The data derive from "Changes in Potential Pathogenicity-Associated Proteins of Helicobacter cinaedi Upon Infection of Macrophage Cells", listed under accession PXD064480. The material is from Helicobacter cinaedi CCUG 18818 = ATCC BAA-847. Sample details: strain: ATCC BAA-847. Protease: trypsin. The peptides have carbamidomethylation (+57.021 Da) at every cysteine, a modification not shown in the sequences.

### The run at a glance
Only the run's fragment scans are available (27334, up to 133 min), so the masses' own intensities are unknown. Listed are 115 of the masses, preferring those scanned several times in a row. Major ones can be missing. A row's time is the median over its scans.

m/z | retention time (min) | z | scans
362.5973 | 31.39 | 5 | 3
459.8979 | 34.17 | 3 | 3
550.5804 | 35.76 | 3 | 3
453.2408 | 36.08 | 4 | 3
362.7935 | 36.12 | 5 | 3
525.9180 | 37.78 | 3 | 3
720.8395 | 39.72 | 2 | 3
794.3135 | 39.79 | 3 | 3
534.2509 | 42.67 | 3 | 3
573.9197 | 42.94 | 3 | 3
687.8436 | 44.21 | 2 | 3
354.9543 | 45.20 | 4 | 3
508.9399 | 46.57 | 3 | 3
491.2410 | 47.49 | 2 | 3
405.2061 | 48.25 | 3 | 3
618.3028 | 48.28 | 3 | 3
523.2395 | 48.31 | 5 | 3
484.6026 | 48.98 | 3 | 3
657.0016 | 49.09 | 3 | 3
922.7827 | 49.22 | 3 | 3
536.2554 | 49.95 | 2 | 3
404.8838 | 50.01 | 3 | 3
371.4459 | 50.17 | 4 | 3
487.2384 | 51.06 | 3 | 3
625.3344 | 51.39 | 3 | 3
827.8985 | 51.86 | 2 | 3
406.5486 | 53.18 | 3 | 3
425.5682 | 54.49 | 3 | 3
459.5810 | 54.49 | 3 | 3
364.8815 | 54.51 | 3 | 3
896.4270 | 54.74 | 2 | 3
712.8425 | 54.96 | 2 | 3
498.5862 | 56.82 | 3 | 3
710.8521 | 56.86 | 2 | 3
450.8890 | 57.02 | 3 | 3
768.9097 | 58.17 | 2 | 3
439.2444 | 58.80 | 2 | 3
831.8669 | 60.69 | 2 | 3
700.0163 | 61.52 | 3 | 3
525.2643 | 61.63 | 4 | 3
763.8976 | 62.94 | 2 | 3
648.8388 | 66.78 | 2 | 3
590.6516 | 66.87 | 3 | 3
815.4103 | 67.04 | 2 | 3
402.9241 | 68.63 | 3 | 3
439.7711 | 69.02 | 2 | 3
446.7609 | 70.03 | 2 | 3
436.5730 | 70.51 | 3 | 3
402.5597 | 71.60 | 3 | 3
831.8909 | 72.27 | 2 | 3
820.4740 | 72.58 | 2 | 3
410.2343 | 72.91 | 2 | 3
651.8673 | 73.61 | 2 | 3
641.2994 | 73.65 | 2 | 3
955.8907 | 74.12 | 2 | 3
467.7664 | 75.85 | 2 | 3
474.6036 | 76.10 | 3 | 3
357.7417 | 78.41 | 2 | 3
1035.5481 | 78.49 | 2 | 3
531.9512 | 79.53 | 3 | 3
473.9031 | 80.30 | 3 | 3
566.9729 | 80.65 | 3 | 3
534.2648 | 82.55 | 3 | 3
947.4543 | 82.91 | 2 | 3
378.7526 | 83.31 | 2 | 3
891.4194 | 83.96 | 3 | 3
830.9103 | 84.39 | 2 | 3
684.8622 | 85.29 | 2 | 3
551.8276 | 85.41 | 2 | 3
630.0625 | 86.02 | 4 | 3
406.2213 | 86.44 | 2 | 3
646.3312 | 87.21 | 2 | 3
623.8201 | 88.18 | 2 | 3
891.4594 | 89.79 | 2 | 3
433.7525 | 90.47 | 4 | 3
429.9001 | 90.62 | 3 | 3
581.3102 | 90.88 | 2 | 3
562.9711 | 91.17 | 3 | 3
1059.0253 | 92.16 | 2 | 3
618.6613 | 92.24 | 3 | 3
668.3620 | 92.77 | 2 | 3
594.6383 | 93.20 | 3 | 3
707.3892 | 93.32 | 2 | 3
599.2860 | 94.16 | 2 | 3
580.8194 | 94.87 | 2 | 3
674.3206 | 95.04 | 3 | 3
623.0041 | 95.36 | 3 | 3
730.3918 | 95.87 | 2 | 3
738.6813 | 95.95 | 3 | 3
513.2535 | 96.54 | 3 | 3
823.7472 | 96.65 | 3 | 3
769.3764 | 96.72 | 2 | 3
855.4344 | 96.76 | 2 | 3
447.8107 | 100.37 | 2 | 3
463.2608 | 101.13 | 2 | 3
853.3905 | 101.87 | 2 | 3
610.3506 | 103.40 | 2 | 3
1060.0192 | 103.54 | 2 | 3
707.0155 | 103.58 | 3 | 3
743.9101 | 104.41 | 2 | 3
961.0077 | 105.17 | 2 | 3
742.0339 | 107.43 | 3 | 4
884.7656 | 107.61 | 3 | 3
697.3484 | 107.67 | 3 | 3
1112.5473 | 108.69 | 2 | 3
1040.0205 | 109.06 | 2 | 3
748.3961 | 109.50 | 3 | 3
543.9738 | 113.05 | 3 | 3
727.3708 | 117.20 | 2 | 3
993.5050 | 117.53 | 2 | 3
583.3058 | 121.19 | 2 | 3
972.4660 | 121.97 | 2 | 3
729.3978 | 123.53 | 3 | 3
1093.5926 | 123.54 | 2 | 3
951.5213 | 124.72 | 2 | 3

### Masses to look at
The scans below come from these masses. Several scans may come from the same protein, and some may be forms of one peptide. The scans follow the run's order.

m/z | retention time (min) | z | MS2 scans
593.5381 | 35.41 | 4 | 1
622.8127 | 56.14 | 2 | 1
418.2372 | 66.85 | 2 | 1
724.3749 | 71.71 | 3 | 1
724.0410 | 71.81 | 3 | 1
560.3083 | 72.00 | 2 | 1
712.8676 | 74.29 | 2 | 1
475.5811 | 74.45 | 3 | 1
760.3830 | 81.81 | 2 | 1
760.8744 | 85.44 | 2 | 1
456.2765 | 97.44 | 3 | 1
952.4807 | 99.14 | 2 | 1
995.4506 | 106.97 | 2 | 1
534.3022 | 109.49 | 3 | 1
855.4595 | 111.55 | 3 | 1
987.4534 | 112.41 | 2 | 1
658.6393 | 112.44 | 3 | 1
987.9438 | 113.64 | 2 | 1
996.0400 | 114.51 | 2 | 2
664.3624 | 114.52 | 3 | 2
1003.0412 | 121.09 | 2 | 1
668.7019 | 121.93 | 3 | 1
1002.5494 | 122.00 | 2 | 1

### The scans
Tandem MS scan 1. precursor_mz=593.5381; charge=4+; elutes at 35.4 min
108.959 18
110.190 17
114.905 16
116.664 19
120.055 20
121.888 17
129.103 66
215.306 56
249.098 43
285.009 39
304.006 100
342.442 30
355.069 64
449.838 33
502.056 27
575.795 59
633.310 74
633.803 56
Suggested sequence: QHIEENQNLDSEGKKEM[+15.9949]LGR, low
From: Arginine decarboxylase (speA, A0AAI8QI58), if the peptide is right
Fragment matches:
633.310: y11++
575.795: y10++
249.098: b2-NH3

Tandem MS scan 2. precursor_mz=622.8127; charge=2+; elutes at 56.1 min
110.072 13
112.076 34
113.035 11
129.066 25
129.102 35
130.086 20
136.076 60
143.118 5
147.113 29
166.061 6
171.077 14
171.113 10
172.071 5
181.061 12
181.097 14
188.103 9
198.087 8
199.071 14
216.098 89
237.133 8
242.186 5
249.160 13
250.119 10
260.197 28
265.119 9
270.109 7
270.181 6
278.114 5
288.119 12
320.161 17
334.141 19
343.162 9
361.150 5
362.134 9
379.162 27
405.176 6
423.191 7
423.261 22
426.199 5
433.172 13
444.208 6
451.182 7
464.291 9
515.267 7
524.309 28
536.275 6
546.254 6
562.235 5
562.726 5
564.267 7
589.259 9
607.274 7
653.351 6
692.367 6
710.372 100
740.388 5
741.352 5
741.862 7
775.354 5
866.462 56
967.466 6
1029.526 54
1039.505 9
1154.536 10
Suggested sequence: TYASAKEAFEK, very low
From: Uncharacterized protein (HCBAA847_1927, A0AAI8MP75), if the peptide is right
Fragment matches:
136.076: Y immonium
129.102: y1-H2O
147.113: y1
130.086: y1-NH3
265.119: b2
423.191: b4
405.176: b4-H2O

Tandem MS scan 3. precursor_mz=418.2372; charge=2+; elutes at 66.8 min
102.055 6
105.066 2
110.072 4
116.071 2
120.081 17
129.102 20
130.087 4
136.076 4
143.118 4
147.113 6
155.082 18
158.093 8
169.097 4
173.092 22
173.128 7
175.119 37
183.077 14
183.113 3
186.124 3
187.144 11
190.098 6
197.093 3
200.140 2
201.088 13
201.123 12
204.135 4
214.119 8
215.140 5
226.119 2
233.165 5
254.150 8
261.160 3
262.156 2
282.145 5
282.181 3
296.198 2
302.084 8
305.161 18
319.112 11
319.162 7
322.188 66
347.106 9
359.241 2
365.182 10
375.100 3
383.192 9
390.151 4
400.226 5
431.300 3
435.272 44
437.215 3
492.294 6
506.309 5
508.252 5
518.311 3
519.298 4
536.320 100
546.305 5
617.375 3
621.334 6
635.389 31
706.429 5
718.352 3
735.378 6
Suggested sequence: EAVTLFR, high
From: Thiazole synthase (thiG, A0AAI8QGZ0)
Fragment matches:
536.320: y4
322.188: y2
435.272: y3
175.119: y1
635.389: y5
173.092: a2
305.161: y2-NH3
120.081: F immonium
183.077: b2-H2O
201.088: b2
201.123: int. VT
187.144: int. TL-CO
383.192: b4-H2O
158.093: y1-NH3
173.128: int. VT-CO
102.055: a1
215.140: int. TL
282.145: b3-H2O
233.165: int. LF-CO
706.429: y6
519.298: y4-NH3
518.311: y4-H2O
617.375: y5-H2O
261.160: int. LF
183.113: int. VT-H2O
Another precursor seems to contribute: VNIADFR/2 at m/z 417.73, with b2 214.119, y3 437.215, y4 508.252, y5 621.334, y6 735.378

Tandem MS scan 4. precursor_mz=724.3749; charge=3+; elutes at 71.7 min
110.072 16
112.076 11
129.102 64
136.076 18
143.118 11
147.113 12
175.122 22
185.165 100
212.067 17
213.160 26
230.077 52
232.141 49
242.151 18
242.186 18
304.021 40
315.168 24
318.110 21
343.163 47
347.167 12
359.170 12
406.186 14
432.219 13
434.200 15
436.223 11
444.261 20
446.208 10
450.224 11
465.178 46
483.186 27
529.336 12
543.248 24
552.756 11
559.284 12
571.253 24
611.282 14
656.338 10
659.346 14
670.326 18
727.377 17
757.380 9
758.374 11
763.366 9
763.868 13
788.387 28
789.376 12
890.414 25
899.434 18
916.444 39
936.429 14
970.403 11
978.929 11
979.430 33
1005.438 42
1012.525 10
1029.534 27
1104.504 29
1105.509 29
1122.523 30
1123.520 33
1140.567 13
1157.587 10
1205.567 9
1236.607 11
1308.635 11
Suggested sequence: HKNYNEILQIQEQVQER as its M+2 isotope, high
From: Arginine decarboxylase (speA, A0AAI8QI58)
Fragment matches:
916.444: y7
788.387: y6
1029.534: y8
175.122: y1
899.434: b7
136.076: Y immonium
110.072: H immonium
659.346: y5
432.219: y3
1140.567: b9
450.224: b7++
1157.587: y9
1012.525: b8

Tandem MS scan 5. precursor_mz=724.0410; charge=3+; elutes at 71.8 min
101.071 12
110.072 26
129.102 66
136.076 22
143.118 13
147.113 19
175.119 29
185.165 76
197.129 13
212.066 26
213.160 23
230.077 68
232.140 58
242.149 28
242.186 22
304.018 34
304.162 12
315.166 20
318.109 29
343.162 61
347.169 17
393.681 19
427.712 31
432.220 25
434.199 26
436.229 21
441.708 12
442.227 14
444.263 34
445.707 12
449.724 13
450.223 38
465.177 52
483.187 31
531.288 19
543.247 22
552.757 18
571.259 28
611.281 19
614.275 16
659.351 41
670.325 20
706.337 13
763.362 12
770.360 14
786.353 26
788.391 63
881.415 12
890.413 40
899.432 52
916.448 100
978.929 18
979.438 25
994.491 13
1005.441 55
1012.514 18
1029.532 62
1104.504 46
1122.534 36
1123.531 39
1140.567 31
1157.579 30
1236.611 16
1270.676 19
Suggested sequence: HKNYNEILQIQEQVQER as its M+1 isotope, high
From: Arginine decarboxylase (speA, A0AAI8QI58)
Fragment matches:
916.448: y7
788.391: y6
1029.532: y8
899.432: b7
659.351: y5
450.223: b7++
1140.567: b9
1157.579: y9
175.119: y1
110.072: H immonium
786.353: b6
432.220: y3
136.076: Y immonium
531.288: y4
393.681: b6++
1270.676: y10
1012.514: b8
449.724: y7-H2O++
304.162: y2
441.708: b7-NH3++
101.071: Q immonium

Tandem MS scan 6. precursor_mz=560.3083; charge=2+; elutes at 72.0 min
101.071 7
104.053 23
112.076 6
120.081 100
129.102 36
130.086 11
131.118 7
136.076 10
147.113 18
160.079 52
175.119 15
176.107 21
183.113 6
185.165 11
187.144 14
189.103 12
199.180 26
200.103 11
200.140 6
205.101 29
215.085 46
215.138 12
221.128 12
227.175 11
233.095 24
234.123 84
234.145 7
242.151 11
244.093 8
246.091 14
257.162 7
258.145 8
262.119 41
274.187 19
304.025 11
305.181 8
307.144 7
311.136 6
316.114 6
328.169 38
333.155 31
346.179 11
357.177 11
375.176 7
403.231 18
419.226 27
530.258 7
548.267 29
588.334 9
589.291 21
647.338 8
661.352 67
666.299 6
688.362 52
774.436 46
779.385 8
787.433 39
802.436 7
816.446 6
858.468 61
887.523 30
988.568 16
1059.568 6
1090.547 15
Suggested sequence: MTLIIENASK, high
From: Uncharacterized protein (HCBAA847_1927, A0AAI8MP75)
Fragment matches:
661.352: y6
215.085: b2-H2O
774.436: y7
328.169: b3-H2O
129.102: y1-H2O
887.523: y8
205.101: a2
548.267: y5
419.226: y4
233.095: b2
104.053: M immonium
147.113: y1
988.568: y9
130.086: y1-NH3
357.177: int. IEN
346.179: b3
305.181: y3
234.145: y2
530.258: y5-H2O
Another precursor seems to contribute: FTELQDKDIAELQK/3 at m/z 559.96, with y5 588.334, y7 816.446, y9 1059.568, b9 1090.547

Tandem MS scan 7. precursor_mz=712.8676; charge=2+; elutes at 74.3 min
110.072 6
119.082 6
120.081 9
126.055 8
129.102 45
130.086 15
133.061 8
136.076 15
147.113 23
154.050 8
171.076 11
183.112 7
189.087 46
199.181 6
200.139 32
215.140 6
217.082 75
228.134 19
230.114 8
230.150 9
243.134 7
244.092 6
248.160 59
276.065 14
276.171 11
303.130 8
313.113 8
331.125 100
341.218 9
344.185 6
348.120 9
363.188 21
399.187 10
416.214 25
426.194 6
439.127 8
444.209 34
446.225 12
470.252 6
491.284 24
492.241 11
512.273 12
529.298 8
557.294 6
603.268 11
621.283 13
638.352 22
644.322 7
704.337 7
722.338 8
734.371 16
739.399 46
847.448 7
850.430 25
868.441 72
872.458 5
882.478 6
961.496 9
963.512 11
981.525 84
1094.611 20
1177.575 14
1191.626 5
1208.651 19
Suggested sequence: SENLLETFKDTK, high
From: Thiazole synthase (thiG, A0AAI8QGZ0)
Fragment matches:
331.125: b3
981.525: y8
217.082: b2
868.441: y7
248.160: y2
189.087: a2
739.399: y6
129.102: y1-H2O
444.209: b4
200.139: int. NL-CO
850.430: y7-H2O
416.214: a4
491.284: y4
147.113: y1
638.352: y5
363.188: y3
1094.611: y9
228.134: int. NL
1208.651: y10
130.086: y1-NH3
1177.575: b10
963.512: y8-H2O
276.171: int. FK
341.218: int. NLL
120.081: F immonium
230.150: y2-H2O
313.113: b3-H2O
303.130: a3
529.298: a5
243.134: int. LE
244.092: int. EN
215.140: int. LE-CO
344.185: int. LET
557.294: b5
426.194: b4-H2O
1191.626: y10-NH3

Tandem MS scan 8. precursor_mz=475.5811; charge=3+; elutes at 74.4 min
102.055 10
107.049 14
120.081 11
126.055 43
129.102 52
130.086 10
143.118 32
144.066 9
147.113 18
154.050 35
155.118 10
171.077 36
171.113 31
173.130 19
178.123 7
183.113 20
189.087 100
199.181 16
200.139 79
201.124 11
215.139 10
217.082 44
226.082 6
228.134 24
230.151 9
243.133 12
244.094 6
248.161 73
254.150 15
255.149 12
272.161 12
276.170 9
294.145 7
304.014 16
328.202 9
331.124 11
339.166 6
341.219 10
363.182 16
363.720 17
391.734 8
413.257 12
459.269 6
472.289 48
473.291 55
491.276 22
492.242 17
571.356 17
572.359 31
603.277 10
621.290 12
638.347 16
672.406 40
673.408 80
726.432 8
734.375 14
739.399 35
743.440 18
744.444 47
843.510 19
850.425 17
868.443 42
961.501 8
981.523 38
Same neutral mass as scan 7, in a different charge state and at about the same time. Shared peaks include that scan's y1, y2, y3, y4, y5, y6, y7 and y8.
Suggested sequence: SENLLETFKDTK, high
From: Thiazole synthase (thiG, A0AAI8QGZ0)
Fragment matches:
189.087: a2
248.161: y2
129.102: y1-H2O
217.082: b2
868.443: y7
981.523: y8
739.399: y6
491.276: y4
147.113: y1
492.242: int. TFKD
850.425: y7-H2O
638.347: y5
363.182: y3
331.124: b3
120.081: F immonium
130.086: y1-NH3
341.219: int. NLL
102.055: E immonium
230.151: y2-H2O

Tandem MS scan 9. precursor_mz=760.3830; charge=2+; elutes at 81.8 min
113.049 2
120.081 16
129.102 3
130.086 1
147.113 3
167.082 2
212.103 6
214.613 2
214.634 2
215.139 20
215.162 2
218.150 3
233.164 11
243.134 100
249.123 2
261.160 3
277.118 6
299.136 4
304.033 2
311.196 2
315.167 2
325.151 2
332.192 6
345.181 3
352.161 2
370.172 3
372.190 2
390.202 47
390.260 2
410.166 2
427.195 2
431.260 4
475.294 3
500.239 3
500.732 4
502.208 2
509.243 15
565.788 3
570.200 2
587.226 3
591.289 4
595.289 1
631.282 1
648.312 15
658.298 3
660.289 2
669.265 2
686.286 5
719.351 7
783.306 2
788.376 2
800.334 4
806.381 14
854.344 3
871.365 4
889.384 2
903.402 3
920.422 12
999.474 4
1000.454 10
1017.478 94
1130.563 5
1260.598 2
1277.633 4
Suggested sequence: IEFLPNSAGCVNAK, high
From: Thiazole synthase (thiG, A0AAI8QGZ0)
Fragment matches:
243.134: b2
1017.478: y10
390.202: b3
215.139: a2
120.081: F immonium
509.243: y10++
648.312: y6
806.381: y8
920.422: y9
233.164: int. FL-CO
1000.454: y10-NH3
719.351: y7
332.192: y3
277.118: int. EF
212.103: int. PN
1130.563: y11
999.474: y10-H2O
1277.633: y12
591.289: y5
431.260: y4
299.136: int. PNS
500.732: y10-NH3++
903.402: y9-NH3
587.226: int. PNSAGC
129.102: y1-H2O
370.172: int. PNSA
218.150: y2
500.239: y10-H2O++
565.788: y11++
147.113: y1
261.160: int. FL
315.167: y3-NH3
372.190: b3-H2O
1260.598: y12-NH3
249.123: int. EF-CO
427.195: int. PNSAG
788.376: y8-H2O
631.282: y6-NH3
130.086: y1-NH3

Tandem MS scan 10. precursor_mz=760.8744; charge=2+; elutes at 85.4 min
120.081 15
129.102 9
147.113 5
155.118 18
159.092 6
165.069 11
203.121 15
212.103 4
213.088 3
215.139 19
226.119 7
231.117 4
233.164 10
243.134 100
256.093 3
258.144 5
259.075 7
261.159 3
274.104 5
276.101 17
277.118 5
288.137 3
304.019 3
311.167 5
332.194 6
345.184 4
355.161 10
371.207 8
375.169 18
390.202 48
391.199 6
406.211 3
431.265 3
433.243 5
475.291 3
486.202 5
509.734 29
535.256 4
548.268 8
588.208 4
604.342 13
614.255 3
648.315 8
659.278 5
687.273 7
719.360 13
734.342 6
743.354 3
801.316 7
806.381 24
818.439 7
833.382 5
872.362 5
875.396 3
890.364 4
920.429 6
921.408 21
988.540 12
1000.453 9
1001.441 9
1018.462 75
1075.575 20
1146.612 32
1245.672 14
Relative to scan 9, this peptide measures about 0.98 Da heavier. Recurring here: that scan's b2, b3, y1, y3, y4, y6 and y8. Shifted by that mass, divided by the ion's charge: that scan's y9 to 921.408, y10 to 1018.462, y10++ to 509.734.
Suggested sequence: IEFLPN[+0.9840]SAGCVNAK, fairly high
From: Thiazole synthase (thiG, A0AAI8QGZ0)
Fragment matches:
243.134: b2
1018.462: y10
390.202: b3
509.734: y10++
806.381: y8
921.408: y9
215.139: a2
120.081: F immonium
233.164: int. FL-CO
1000.453: y10-H2O
1001.441: y10-NH3
129.102: y1-H2O
648.315: y6
332.194: y3
277.118: int. EF
147.113: y1
274.104: int. N[+0.9840]SA
588.208: int. PN[+0.9840]SAGC
431.265: y4
256.093: int. N[+0.9840]SA-H2O
261.159: int. FL
213.088: int. PN[+0.9840]

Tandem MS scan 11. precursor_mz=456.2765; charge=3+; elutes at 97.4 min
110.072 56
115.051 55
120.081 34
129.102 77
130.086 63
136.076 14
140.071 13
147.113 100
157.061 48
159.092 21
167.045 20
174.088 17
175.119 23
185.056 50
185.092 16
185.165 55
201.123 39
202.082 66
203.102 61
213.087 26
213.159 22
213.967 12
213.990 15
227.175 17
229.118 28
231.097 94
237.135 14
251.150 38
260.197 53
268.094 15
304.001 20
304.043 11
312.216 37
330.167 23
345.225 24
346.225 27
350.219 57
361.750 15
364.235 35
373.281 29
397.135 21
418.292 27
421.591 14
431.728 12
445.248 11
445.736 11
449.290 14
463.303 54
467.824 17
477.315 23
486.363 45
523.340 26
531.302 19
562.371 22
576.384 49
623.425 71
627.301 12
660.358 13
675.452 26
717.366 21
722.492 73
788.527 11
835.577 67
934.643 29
Suggested sequence: SNTEVLVHLIIK as its M+1 isotope, high
From: Arginine decarboxylase (speA, A0AAI8QI58)
Fragment matches:
147.113: y1
231.097: int. TE
129.102: y1-H2O
722.492: y6
623.425: y5
835.577: y7
202.082: b2
130.086: y1-NH3
203.102: int. TE-CO
350.219: int. LVH
110.072: H immonium
185.165: int. VL-CO
463.303: int. LVHL
260.197: y2
185.056: b2-NH3
486.363: y4
201.123: int. EV-CO
251.150: int. HL
312.216: y5++
364.235: int. HLI
934.643: y8
373.281: y3
229.118: int. EV
418.292: y7++
523.340: y9-H2O++
213.087: int. TE-H2O
330.167: int. TEV
477.315: int. HLII
213.159: int. VL
227.175: int. LI
467.824: y8++
174.088: a2
361.750: y6++
449.290: int. VLVH
237.135: int. VH
627.301: b6-NH3
431.728: b8-H2O++

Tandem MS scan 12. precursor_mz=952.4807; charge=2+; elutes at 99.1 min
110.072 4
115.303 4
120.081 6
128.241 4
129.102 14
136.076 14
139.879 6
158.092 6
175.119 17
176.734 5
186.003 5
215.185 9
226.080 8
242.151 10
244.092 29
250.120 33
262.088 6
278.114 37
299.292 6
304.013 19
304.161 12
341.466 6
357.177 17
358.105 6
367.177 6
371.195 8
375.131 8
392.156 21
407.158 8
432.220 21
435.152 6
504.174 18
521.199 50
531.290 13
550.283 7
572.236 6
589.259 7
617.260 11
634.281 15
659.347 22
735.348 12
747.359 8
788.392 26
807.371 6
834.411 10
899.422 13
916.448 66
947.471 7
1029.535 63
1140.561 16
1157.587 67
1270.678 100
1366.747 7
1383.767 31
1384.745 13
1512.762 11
Suggested sequence: NYNEILQIQEQVQER, high
From: Arginine decarboxylase (speA, A0AAI8QI58)
Fragment matches:
1270.678: y10
1157.587: y9
916.448: y7
1029.535: y8
521.199: b4
278.114: b2
250.120: a2
1383.767: y11
244.092: int. NE
788.392: y6
659.347: y5
432.220: y3
392.156: b3
504.174: b4-NH3
175.119: y1
357.177: int. NEI
1140.561: y9-NH3
634.281: b5
136.076: Y immonium
899.422: y7-NH3
531.290: y4
304.161: y2
617.260: b5-NH3
242.151: int. LQ
407.158: int. YNE
226.080: int. NE-H2O
375.131: b3-NH3
371.195: int. IQE
747.359: b6
1366.747: y11-NH3
158.092: y1-NH3

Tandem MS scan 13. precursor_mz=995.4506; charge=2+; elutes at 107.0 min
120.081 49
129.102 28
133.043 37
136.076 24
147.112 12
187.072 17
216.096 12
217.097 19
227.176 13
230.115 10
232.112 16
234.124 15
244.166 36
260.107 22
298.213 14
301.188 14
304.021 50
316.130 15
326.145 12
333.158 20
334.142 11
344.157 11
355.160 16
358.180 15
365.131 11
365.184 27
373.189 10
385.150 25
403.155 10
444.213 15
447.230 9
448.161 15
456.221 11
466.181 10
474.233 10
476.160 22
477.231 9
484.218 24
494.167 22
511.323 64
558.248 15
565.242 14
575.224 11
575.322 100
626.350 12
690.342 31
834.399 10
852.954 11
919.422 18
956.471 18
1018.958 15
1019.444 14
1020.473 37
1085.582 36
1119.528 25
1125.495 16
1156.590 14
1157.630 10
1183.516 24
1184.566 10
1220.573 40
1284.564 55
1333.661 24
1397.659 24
Suggested sequence: EGFCVLTYTNDDPIM[+15.9949]AK, high
From: Thiazole synthase (thiG, A0AAI8QGZ0)
Fragment matches:
575.322: y5
511.323: y5-CH4SO
1284.564: y11
120.081: F immonium
1220.573: y11-CH4SO
1020.473: y9
133.043: C(cam) immonium
690.342: y6
129.102: y1-H2O
365.184: y3
1119.528: y10-CH4SO
1397.659: y12
1183.516: y10
136.076: Y immonium
1333.661: y12-CH4SO
476.160: b4-H2O
494.167: b4
919.422: y8
956.471: y9-CH4SO
187.072: b2
358.180: int. PIM[+15.9949]
316.130: b3-H2O
301.188: y3-CH4SO
626.350: y6-CH4SO
147.112: y1
575.224: b5-H2O
334.142: b3
373.189: int. CVL

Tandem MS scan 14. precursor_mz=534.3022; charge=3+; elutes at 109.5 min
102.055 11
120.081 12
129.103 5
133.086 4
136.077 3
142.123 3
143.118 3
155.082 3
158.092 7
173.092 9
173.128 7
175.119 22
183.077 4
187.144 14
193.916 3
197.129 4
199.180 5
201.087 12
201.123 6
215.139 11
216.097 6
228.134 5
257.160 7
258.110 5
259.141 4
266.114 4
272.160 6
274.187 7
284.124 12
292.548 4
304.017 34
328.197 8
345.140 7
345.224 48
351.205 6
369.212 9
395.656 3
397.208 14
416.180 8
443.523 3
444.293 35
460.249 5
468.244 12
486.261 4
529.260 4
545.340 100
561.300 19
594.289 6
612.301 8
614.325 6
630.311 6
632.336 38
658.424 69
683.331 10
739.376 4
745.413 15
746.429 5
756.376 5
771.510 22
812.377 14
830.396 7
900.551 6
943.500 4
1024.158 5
Suggested sequence: EATLASGAEIITVAVR, high
From: Thiazole synthase (thiG, A0AAI8QGZ0)
Fragment matches:
545.340: y5
658.424: y6
345.224: y3
444.293: y4
175.119: y1
771.510: y7
812.377: b9-H2O
187.144: int. TL-CO
397.208: b4-H2O
201.087: b2
468.244: b5-H2O
284.124: b3-H2O
215.139: int. TL
102.055: a1
683.331: b8-H2O
173.092: a2
328.197: y3-NH3
612.301: b7-H2O
345.140: int. SGAE
257.160: y2-NH3
173.128: int. TV-CO
274.187: y2
158.092: y1-NH3
830.396: b9
900.551: y8
630.311: b7
272.160: int. LAS
201.123: int. TV
216.097: int. ASG
258.110: int. GAE
183.077: b2-H2O
197.129: int. TL-H2O
486.261: b5

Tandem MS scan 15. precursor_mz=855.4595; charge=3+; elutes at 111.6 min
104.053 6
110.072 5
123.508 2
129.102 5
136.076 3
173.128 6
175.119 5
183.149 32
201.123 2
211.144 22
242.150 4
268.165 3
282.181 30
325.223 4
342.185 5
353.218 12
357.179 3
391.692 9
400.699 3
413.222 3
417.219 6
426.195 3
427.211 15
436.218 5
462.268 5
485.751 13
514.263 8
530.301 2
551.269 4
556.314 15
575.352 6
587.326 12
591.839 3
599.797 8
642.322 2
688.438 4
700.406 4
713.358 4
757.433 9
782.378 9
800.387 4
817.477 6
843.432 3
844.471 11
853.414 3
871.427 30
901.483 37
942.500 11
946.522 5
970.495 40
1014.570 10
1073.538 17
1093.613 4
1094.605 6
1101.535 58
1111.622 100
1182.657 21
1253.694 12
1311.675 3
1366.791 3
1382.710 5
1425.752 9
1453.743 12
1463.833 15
Suggested sequence: RLEDAGASAVMPLAAPIGSGLGIQNR, high
From: Thiazole synthase (thiG, A0AAI8QGZ0)
Fragment matches:
1111.622: y11
1101.535: b11
970.495: b10
901.483: y9
183.149: int. PL-CO
282.181: int. PLA
871.427: b9
211.144: int. PL
1182.657: y12
1073.538: a11
1463.833: y15
427.211: b9-H2O++
556.314: y11++
485.751: b10++
1453.743: b15
587.326: y5
1253.694: y13
353.218: int. PLAA
942.500: a10
844.471: y8
1014.570: y10
1425.752: a15
757.433: y7
782.378: b8-H2O
391.692: b8-H2O++
514.263: b4
599.797: b12++
104.053: M immonium
1094.605: y11-NH3
417.219: y3
175.119: y1
436.218: b9++
1382.710: b14
342.185: int. MPL
551.269: b11++
242.150: int. IQ
800.387: b8
713.358: b7
1093.613: y11-H2O
700.406: y6
268.165: int. PIG
400.699: b8++
843.432: a9
357.179: b7++
413.222: int. MPLA
1311.675: b13
591.839: y12++
1366.791: y14
853.414: b9-H2O
530.301: y4
642.322: b6
Another precursor seems to contribute: SIEDHFDINYELEHQISGTDKEELLSSIR/4 at m/z 855.17, with b2 201.123, y4 462.268, y5 575.352, y6 688.438, y7 817.477, y8 946.522

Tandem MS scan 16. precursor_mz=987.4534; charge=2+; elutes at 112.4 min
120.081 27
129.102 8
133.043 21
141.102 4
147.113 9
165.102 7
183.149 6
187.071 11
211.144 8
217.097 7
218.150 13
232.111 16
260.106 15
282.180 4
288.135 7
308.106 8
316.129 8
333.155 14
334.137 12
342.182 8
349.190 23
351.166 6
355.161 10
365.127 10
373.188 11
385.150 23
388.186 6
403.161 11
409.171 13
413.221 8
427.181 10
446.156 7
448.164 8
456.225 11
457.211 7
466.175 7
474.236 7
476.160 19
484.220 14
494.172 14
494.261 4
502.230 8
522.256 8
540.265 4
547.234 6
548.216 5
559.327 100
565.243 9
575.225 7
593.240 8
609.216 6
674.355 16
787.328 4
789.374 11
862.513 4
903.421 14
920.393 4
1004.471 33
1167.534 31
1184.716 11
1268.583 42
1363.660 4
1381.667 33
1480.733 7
Compared with scan 13, the neutral mass is about 15.99 Da lighter. Shared peaks include scan 13's b2, b3, b4 and y1. Shifted by that mass: that scan's y3 to 349.190, y5 to 559.327, y6 to 674.355, y8 to 903.421, y9 to 1004.471.
Suggested sequence: EGFCVLTYTNDDPIMAK, high
From: Thiazole synthase (thiG, A0AAI8QGZ0)
Fragment matches:
559.327: y5
1268.583: y11
1381.667: y12
1004.471: y9
1167.534: y10
120.081: F immonium
349.190: y3
133.043: C(cam) immonium
476.160: b4-H2O
232.111: int. CV-CO
674.355: y6
260.106: int. CV
494.172: b4
903.421: y8
218.150: y2
334.137: b3
373.188: int. CVL
187.071: b2
789.374: y7
365.127: int. GFC
147.113: y1
565.243: a5
211.144: int. PI
342.182: int. PIM
316.129: b3-H2O
129.102: y1-H2O
413.221: int. PIMA
308.106: int. FC
593.240: b5
1480.733: y13
457.211: int. DPIM
575.225: b5-H2O
474.236: int. CVLT
466.175: a4
183.149: int. PI-CO
1363.660: y12-H2O

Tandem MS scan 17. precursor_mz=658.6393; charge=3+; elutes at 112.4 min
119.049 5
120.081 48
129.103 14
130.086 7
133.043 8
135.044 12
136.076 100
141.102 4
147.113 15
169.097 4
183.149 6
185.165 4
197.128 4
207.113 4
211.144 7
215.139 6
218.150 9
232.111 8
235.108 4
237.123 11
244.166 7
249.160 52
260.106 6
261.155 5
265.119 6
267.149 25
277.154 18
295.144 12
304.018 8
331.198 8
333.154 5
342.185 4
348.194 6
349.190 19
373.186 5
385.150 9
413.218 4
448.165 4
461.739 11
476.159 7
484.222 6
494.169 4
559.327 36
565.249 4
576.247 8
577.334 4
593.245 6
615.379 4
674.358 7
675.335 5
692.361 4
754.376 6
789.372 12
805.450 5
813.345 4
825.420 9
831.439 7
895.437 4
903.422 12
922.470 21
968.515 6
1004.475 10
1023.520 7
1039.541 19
Same neutral mass as scan 16, at another charge and at about the same time. The peaks in common include that scan's y1, y2, y3, y5, y6, y7, y8 and y9.
Suggested sequence: EGFCVLTYTNDDPIMAK, high
From: Thiazole synthase (thiG, A0AAI8QGZ0)
Fragment matches:
136.076: Y immonium
120.081: F immonium
559.327: y5
349.190: y3
147.113: y1
129.103: y1-H2O
789.372: y7
903.422: y8
237.123: int. TY-CO
1004.475: y9
218.150: y2
133.043: C(cam) immonium
232.111: int. CV-CO
476.159: b4-H2O
674.358: y6
211.144: int. PI
130.086: y1-NH3
183.149: int. PI-CO
593.245: b5
260.106: int. CV
265.119: int. TY
215.139: int. LT
342.185: int. PIM
197.128: int. LT-H2O
494.169: b4
Another precursor seems to contribute: YIAYIDVFSPK/2 at m/z 658.35, with y2 244.166, b2 277.154, y3 331.198, b3 348.194, y5 577.334, y6 692.361, y7 805.450, y8 968.515, y9 1039.541

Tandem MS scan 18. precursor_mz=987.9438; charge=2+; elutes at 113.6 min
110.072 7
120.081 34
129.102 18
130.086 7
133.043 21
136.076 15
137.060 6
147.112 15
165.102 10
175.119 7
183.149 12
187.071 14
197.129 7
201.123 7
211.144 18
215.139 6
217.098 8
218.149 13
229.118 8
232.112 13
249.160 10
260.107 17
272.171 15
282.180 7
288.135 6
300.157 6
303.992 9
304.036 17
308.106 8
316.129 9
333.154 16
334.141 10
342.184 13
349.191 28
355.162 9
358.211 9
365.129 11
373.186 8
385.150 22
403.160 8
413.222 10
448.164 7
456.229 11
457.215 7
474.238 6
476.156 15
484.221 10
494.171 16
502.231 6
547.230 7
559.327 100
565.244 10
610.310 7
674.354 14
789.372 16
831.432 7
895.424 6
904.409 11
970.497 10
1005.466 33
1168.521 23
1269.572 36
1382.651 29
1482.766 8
Compared with scan 17, this peptide measures about 0.98 Da heavier. The peaks in common include scan 17's b4, y1, y2, y3, y5 and y6. Shifted by that mass: scan 17's y8 to 904.409, y9 to 1005.466.
Suggested sequence: EGFCVLTYTN[+0.9840]DDPIMAK, high
From: Thiazole synthase (thiG, A0AAI8QGZ0)
Fragment matches:
559.327: y5
1269.572: y11
120.081: F immonium
1005.466: y9
1382.651: y12
349.191: y3
1168.521: y10
133.043: C(cam) immonium
129.102: y1-H2O
211.144: int. PI
260.107: int. CV
494.171: b4
136.076: Y immonium
147.112: y1
476.156: b4-H2O
187.071: b2
674.354: y6
342.184: int. PIM
232.112: int. CV-CO
218.149: y2
183.149: int. PI-CO
904.409: y8
365.129: int. GFC
334.141: b3
413.222: int. PIMA
316.129: b3-H2O
308.106: int. FC
201.123: y2-NH3
457.215: int. DPIM
130.086: y1-NH3
197.129: int. LT-H2O
474.238: int. CVLT
215.139: int. LT

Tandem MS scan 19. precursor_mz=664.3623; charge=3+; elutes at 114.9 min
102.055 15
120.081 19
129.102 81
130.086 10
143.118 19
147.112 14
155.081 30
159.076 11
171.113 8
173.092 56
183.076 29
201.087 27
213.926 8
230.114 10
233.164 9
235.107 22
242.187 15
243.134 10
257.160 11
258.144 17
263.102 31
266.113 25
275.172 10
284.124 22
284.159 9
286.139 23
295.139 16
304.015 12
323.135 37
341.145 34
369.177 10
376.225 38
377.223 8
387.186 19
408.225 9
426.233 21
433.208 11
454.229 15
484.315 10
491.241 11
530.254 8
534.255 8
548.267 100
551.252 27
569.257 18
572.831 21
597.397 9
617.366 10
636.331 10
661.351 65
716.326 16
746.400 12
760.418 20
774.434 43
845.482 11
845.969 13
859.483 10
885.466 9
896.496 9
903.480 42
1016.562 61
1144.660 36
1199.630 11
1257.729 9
Suggested sequence: EATGIDFIKLEIIGDTQK, high
From: Thiazole synthase (thiG, A0AAI8QGZ0)
Fragment matches:
548.267: y5
129.102: y1-H2O
661.351: y6
1016.562: y9
173.092: a2
774.434: y7
903.480: y8
1144.660: y10
341.145: b4-H2O
263.102: int. DF
183.076: b2-H2O
201.087: b2
286.139: int. GID
284.124: b3-H2O
235.107: int. DF-CO
572.831: y10++
760.418: y13++
143.118: int. GI-CO
387.186: int. TGID
120.081: F immonium
569.257: b6-H2O
258.144: y2-NH3
716.326: b7-H2O
102.055: a1
242.187: int. IK
454.229: b5-H2O
147.112: y1
491.241: y4
159.076: int. TG
433.208: int. GIDF
845.482: y15++
257.160: y2-H2O
1199.630: b11-H2O
243.134: int. LE
484.315: int. IKLE
130.086: y1-NH3
230.114: int. TQ
275.172: y2
1257.729: y11
885.466: y8-H2O
171.113: int. GI
530.254: y5-H2O

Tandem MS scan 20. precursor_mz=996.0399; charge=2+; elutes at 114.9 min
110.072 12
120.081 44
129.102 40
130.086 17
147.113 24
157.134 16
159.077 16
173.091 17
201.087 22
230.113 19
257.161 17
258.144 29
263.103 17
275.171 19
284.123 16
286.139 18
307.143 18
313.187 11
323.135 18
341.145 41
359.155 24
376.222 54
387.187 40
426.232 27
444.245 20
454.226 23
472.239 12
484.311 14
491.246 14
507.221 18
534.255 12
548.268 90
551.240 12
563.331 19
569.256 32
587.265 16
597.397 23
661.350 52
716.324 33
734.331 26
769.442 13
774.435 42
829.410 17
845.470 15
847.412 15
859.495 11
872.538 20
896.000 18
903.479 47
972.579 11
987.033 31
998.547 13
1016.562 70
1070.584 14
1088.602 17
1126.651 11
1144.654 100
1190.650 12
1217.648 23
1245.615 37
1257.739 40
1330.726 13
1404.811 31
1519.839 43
Same neutral mass as scan 19, in a different charge state and at about the same time. The peaks in common include scan 19's y5, y6, y7, y8, y9, y10, y11 and y15++.
Suggested sequence: EATGIDFIKLEIIGDTQK, high
From: Thiazole synthase (thiG, A0AAI8QGZ0)
Fragment matches:
1144.654: y10
548.268: y5
1016.562: y9
376.222: y3
661.350: y6
903.479: y8
120.081: F immonium
1519.839: y13
774.435: y7
341.145: b4-H2O
129.102: y1-H2O
1257.739: y11
387.187: int. TGID
716.324: b7-H2O
569.256: b6-H2O
987.033: p-H2O++
1404.811: y12
258.144: y2-NH3
734.331: b7
359.155: b4
147.113: y1
1217.648: b11
454.226: b5-H2O
201.087: b2
444.245: a5
230.113: int. TQ
275.171: y2
896.000: y16++
286.139: int. GID
1088.602: b10
263.103: int. DF
130.086: y1-NH3
829.410: b8-H2O
257.161: y2-H2O
173.091: a2
587.265: b6
284.123: b3-H2O
159.077: int. TG
845.470: y15++
847.412: b8
491.246: y4
484.311: int. IKLE
1070.584: b10-H2O
998.547: y9-H2O
1330.726: b12
472.239: b5
1126.651: y10-H2O

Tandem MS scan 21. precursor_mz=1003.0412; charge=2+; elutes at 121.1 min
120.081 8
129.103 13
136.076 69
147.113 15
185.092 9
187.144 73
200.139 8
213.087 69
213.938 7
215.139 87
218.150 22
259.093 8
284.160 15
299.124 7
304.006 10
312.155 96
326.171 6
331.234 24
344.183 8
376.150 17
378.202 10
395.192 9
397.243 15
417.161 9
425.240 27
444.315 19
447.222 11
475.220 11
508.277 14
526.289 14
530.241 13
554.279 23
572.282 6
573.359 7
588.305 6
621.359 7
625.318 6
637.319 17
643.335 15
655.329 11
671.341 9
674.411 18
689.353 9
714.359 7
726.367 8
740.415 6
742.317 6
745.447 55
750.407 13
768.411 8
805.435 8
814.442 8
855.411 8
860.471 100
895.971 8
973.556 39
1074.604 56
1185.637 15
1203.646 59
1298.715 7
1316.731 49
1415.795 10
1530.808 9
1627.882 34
Suggested sequence: TLYPDVLETLN[+0.9840]ATEILAK, high
From: Thiazole synthase (thiG, A0AAI8QGZ0)
Fragment matches:
860.471: y8
312.155: int. PDV
215.139: b2
187.144: a2
136.076: Y immonium
213.087: int. PD
1203.646: y11
1074.604: y10
745.447: y7
1316.731: y12
973.556: y9
1627.882: y15
425.240: int. PDVL
331.234: y3
554.279: int. PDVLE
218.150: y2
444.315: y4
674.411: y6
376.150: int. YPD
147.113: y1
1185.637: y11-H2O
129.103: y1-H2O
655.329: int. PDVLET
475.220: int. YPDV
1415.795: y13
378.202: b3
417.161: int. N[+0.9840]ATE
185.092: int. PD-CO
1530.808: y14
689.353: b6
671.341: b6-H2O
814.442: y15++
344.183: int. LET
200.139: y2-H2O
805.435: y15-H2O++
895.971: y16++
1298.715: y12-H2O
573.359: y5
326.171: int. LET-H2O

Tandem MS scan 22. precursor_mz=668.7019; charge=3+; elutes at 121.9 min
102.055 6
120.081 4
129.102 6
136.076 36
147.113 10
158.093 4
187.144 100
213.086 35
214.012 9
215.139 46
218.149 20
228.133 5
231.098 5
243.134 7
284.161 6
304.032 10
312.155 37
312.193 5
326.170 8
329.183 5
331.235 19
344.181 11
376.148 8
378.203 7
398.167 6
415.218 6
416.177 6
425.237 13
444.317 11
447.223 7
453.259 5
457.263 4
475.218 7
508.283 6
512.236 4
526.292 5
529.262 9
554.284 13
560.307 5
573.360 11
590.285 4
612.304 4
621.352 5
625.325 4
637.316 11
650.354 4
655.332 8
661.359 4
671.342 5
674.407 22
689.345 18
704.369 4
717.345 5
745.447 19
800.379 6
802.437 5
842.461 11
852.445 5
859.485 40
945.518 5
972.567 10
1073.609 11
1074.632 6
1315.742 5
Against scan 21, the neutral mass is about 0.98 Da lighter. Recurring here: that scan's b6, y1, y2, y3, y4, y5, y6 and y7. Shifted by that mass: that scan's y8 to 859.485, y9 to 972.567, y10 to 1073.609, y12 to 1315.742.
Suggested sequence: TLYPDVLETLNATEILAK, high
From: Thiazole synthase (thiG, A0AAI8QGZ0)
Fragment matches:
187.144: a2
215.139: b2
859.485: y8
312.155: int. PDV
136.076: Y immonium
213.086: int. PD
674.407: y6
218.149: y2
745.447: y7
331.235: y3
689.345: b6
554.284: int. PDVLE
425.237: int. PDVL
444.317: y4
573.360: y5
344.181: int. LET
842.461: y8-NH3
1073.609: y10
972.567: y9
147.113: y1
376.148: int. YPD
326.170: int. LET-H2O
655.332: int. PDVLET
378.203: b3
243.134: int. LE
475.218: int. YPDV
129.102: y1-H2O
415.218: int. ATEI
102.055: E immonium
416.177: int. NATE
671.342: b6-H2O
228.133: int. LN
802.437: b7
329.183: int. TLN
1315.742: y12
231.098: int. ET
457.263: int. LETL
590.285: b5
661.359: a6

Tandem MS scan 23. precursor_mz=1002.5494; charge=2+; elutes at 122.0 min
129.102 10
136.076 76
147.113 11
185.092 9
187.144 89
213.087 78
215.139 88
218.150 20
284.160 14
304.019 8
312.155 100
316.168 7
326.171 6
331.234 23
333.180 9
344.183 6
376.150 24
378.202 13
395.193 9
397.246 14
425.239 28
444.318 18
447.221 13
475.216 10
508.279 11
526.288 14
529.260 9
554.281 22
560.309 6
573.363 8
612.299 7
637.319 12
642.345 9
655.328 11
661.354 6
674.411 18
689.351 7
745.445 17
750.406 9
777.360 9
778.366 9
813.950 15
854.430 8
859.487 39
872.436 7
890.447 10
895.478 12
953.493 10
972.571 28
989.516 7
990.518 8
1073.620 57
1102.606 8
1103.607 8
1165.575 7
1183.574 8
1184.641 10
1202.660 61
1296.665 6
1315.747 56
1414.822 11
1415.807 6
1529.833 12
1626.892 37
Same neutral mass as scan 22, in a different charge state and at about the same time. Shared peaks include scan 22's y4, y5, y6, y7, y8, y9, y10 and y12.
Suggested sequence: TLYPDVLETLNATEILAK, high
From: Thiazole synthase (thiG, A0AAI8QGZ0)
Fragment matches:
312.155: int. PDV
187.144: a2
215.139: b2
213.087: int. PD
136.076: Y immonium
1202.660: y11
1073.620: y10
1315.747: y12
859.487: y8
1626.892: y15
425.239: int. PDVL
972.571: y9
376.150: int. YPD
331.234: y3
554.281: int. PDVLE
218.150: y2
444.318: y4
674.411: y6
745.445: y7
813.950: y15++
378.202: b3
1529.833: y14
895.478: y16++
655.328: int. PDVLET
147.113: y1
1414.822: y13
475.216: int. YPDV
1184.641: y11-H2O
129.102: y1-H2O
185.092: int. PD-CO
573.363: y5
689.351: b6
326.171: int. LET-H2O
661.354: a6
344.183: int. LET

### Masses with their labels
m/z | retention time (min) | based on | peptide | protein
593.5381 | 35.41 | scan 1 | QHIEENQNLDSEGKKEM[+15.9949]LGR (uncertain) | speA, if the peptide is right
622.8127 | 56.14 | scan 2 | TYASAKEAFEK (only a guess) | Uncharacterized protein (A0AAI8MP75), if the peptide is right
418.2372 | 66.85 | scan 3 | EAVTLFR | thiG
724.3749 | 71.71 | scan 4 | HKNYNEILQIQEQVQER as its M+2 isotope | speA
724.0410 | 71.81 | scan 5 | HKNYNEILQIQEQVQER as its M+1 isotope | speA
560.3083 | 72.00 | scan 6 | MTLIIENASK | Uncharacterized protein (A0AAI8MP75)
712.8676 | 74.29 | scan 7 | SENLLETFKDTK | thiG
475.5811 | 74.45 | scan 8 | SENLLETFKDTK | thiG
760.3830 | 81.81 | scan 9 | IEFLPNSAGCVNAK | thiG
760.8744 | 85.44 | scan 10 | IEFLPN[+0.9840]SAGCVNAK | thiG
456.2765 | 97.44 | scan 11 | SNTEVLVHLIIK as its M+1 isotope | speA
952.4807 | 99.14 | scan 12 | NYNEILQIQEQVQER | speA
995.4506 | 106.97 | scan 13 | EGFCVLTYTNDDPIM[+15.9949]AK | thiG
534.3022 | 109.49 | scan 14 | EATLASGAEIITVAVR | thiG
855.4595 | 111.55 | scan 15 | RLEDAGASAVMPLAAPIGSGLGIQNR | thiG
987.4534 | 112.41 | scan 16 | EGFCVLTYTNDDPIMAK | thiG
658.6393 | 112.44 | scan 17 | EGFCVLTYTNDDPIMAK | thiG
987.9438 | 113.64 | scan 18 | EGFCVLTYTN[+0.9840]DDPIMAK | thiG
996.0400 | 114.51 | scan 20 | EATGIDFIKLEIIGDTQK | thiG
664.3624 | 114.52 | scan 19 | EATGIDFIKLEIIGDTQK | thiG
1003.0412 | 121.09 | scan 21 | TLYPDVLETLN[+0.9840]ATEILAK | thiG
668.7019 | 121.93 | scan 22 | TLYPDVLETLNATEILAK | thiG
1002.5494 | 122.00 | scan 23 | TLYPDVLETLNATEILAK | thiG

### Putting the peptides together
- Scans 3, 7, 8, 9, 10, 13, 14, 15, 16, 17, 18, 19, 20, 21, 22 and 23: 8 peptides of Thiazole synthase (thiG, A0AAI8QGZ0). These scans cover residues 31-46, 55-87 and 91-169 of its 260 residues.
- Scans 4, 5, 11 and 12: 3 peptides of Arginine decarboxylase (speA, A0AAI8QI58). These scans cover residues 403-414 and 422-438 of its 616 residues. Scan 1 may belong here too.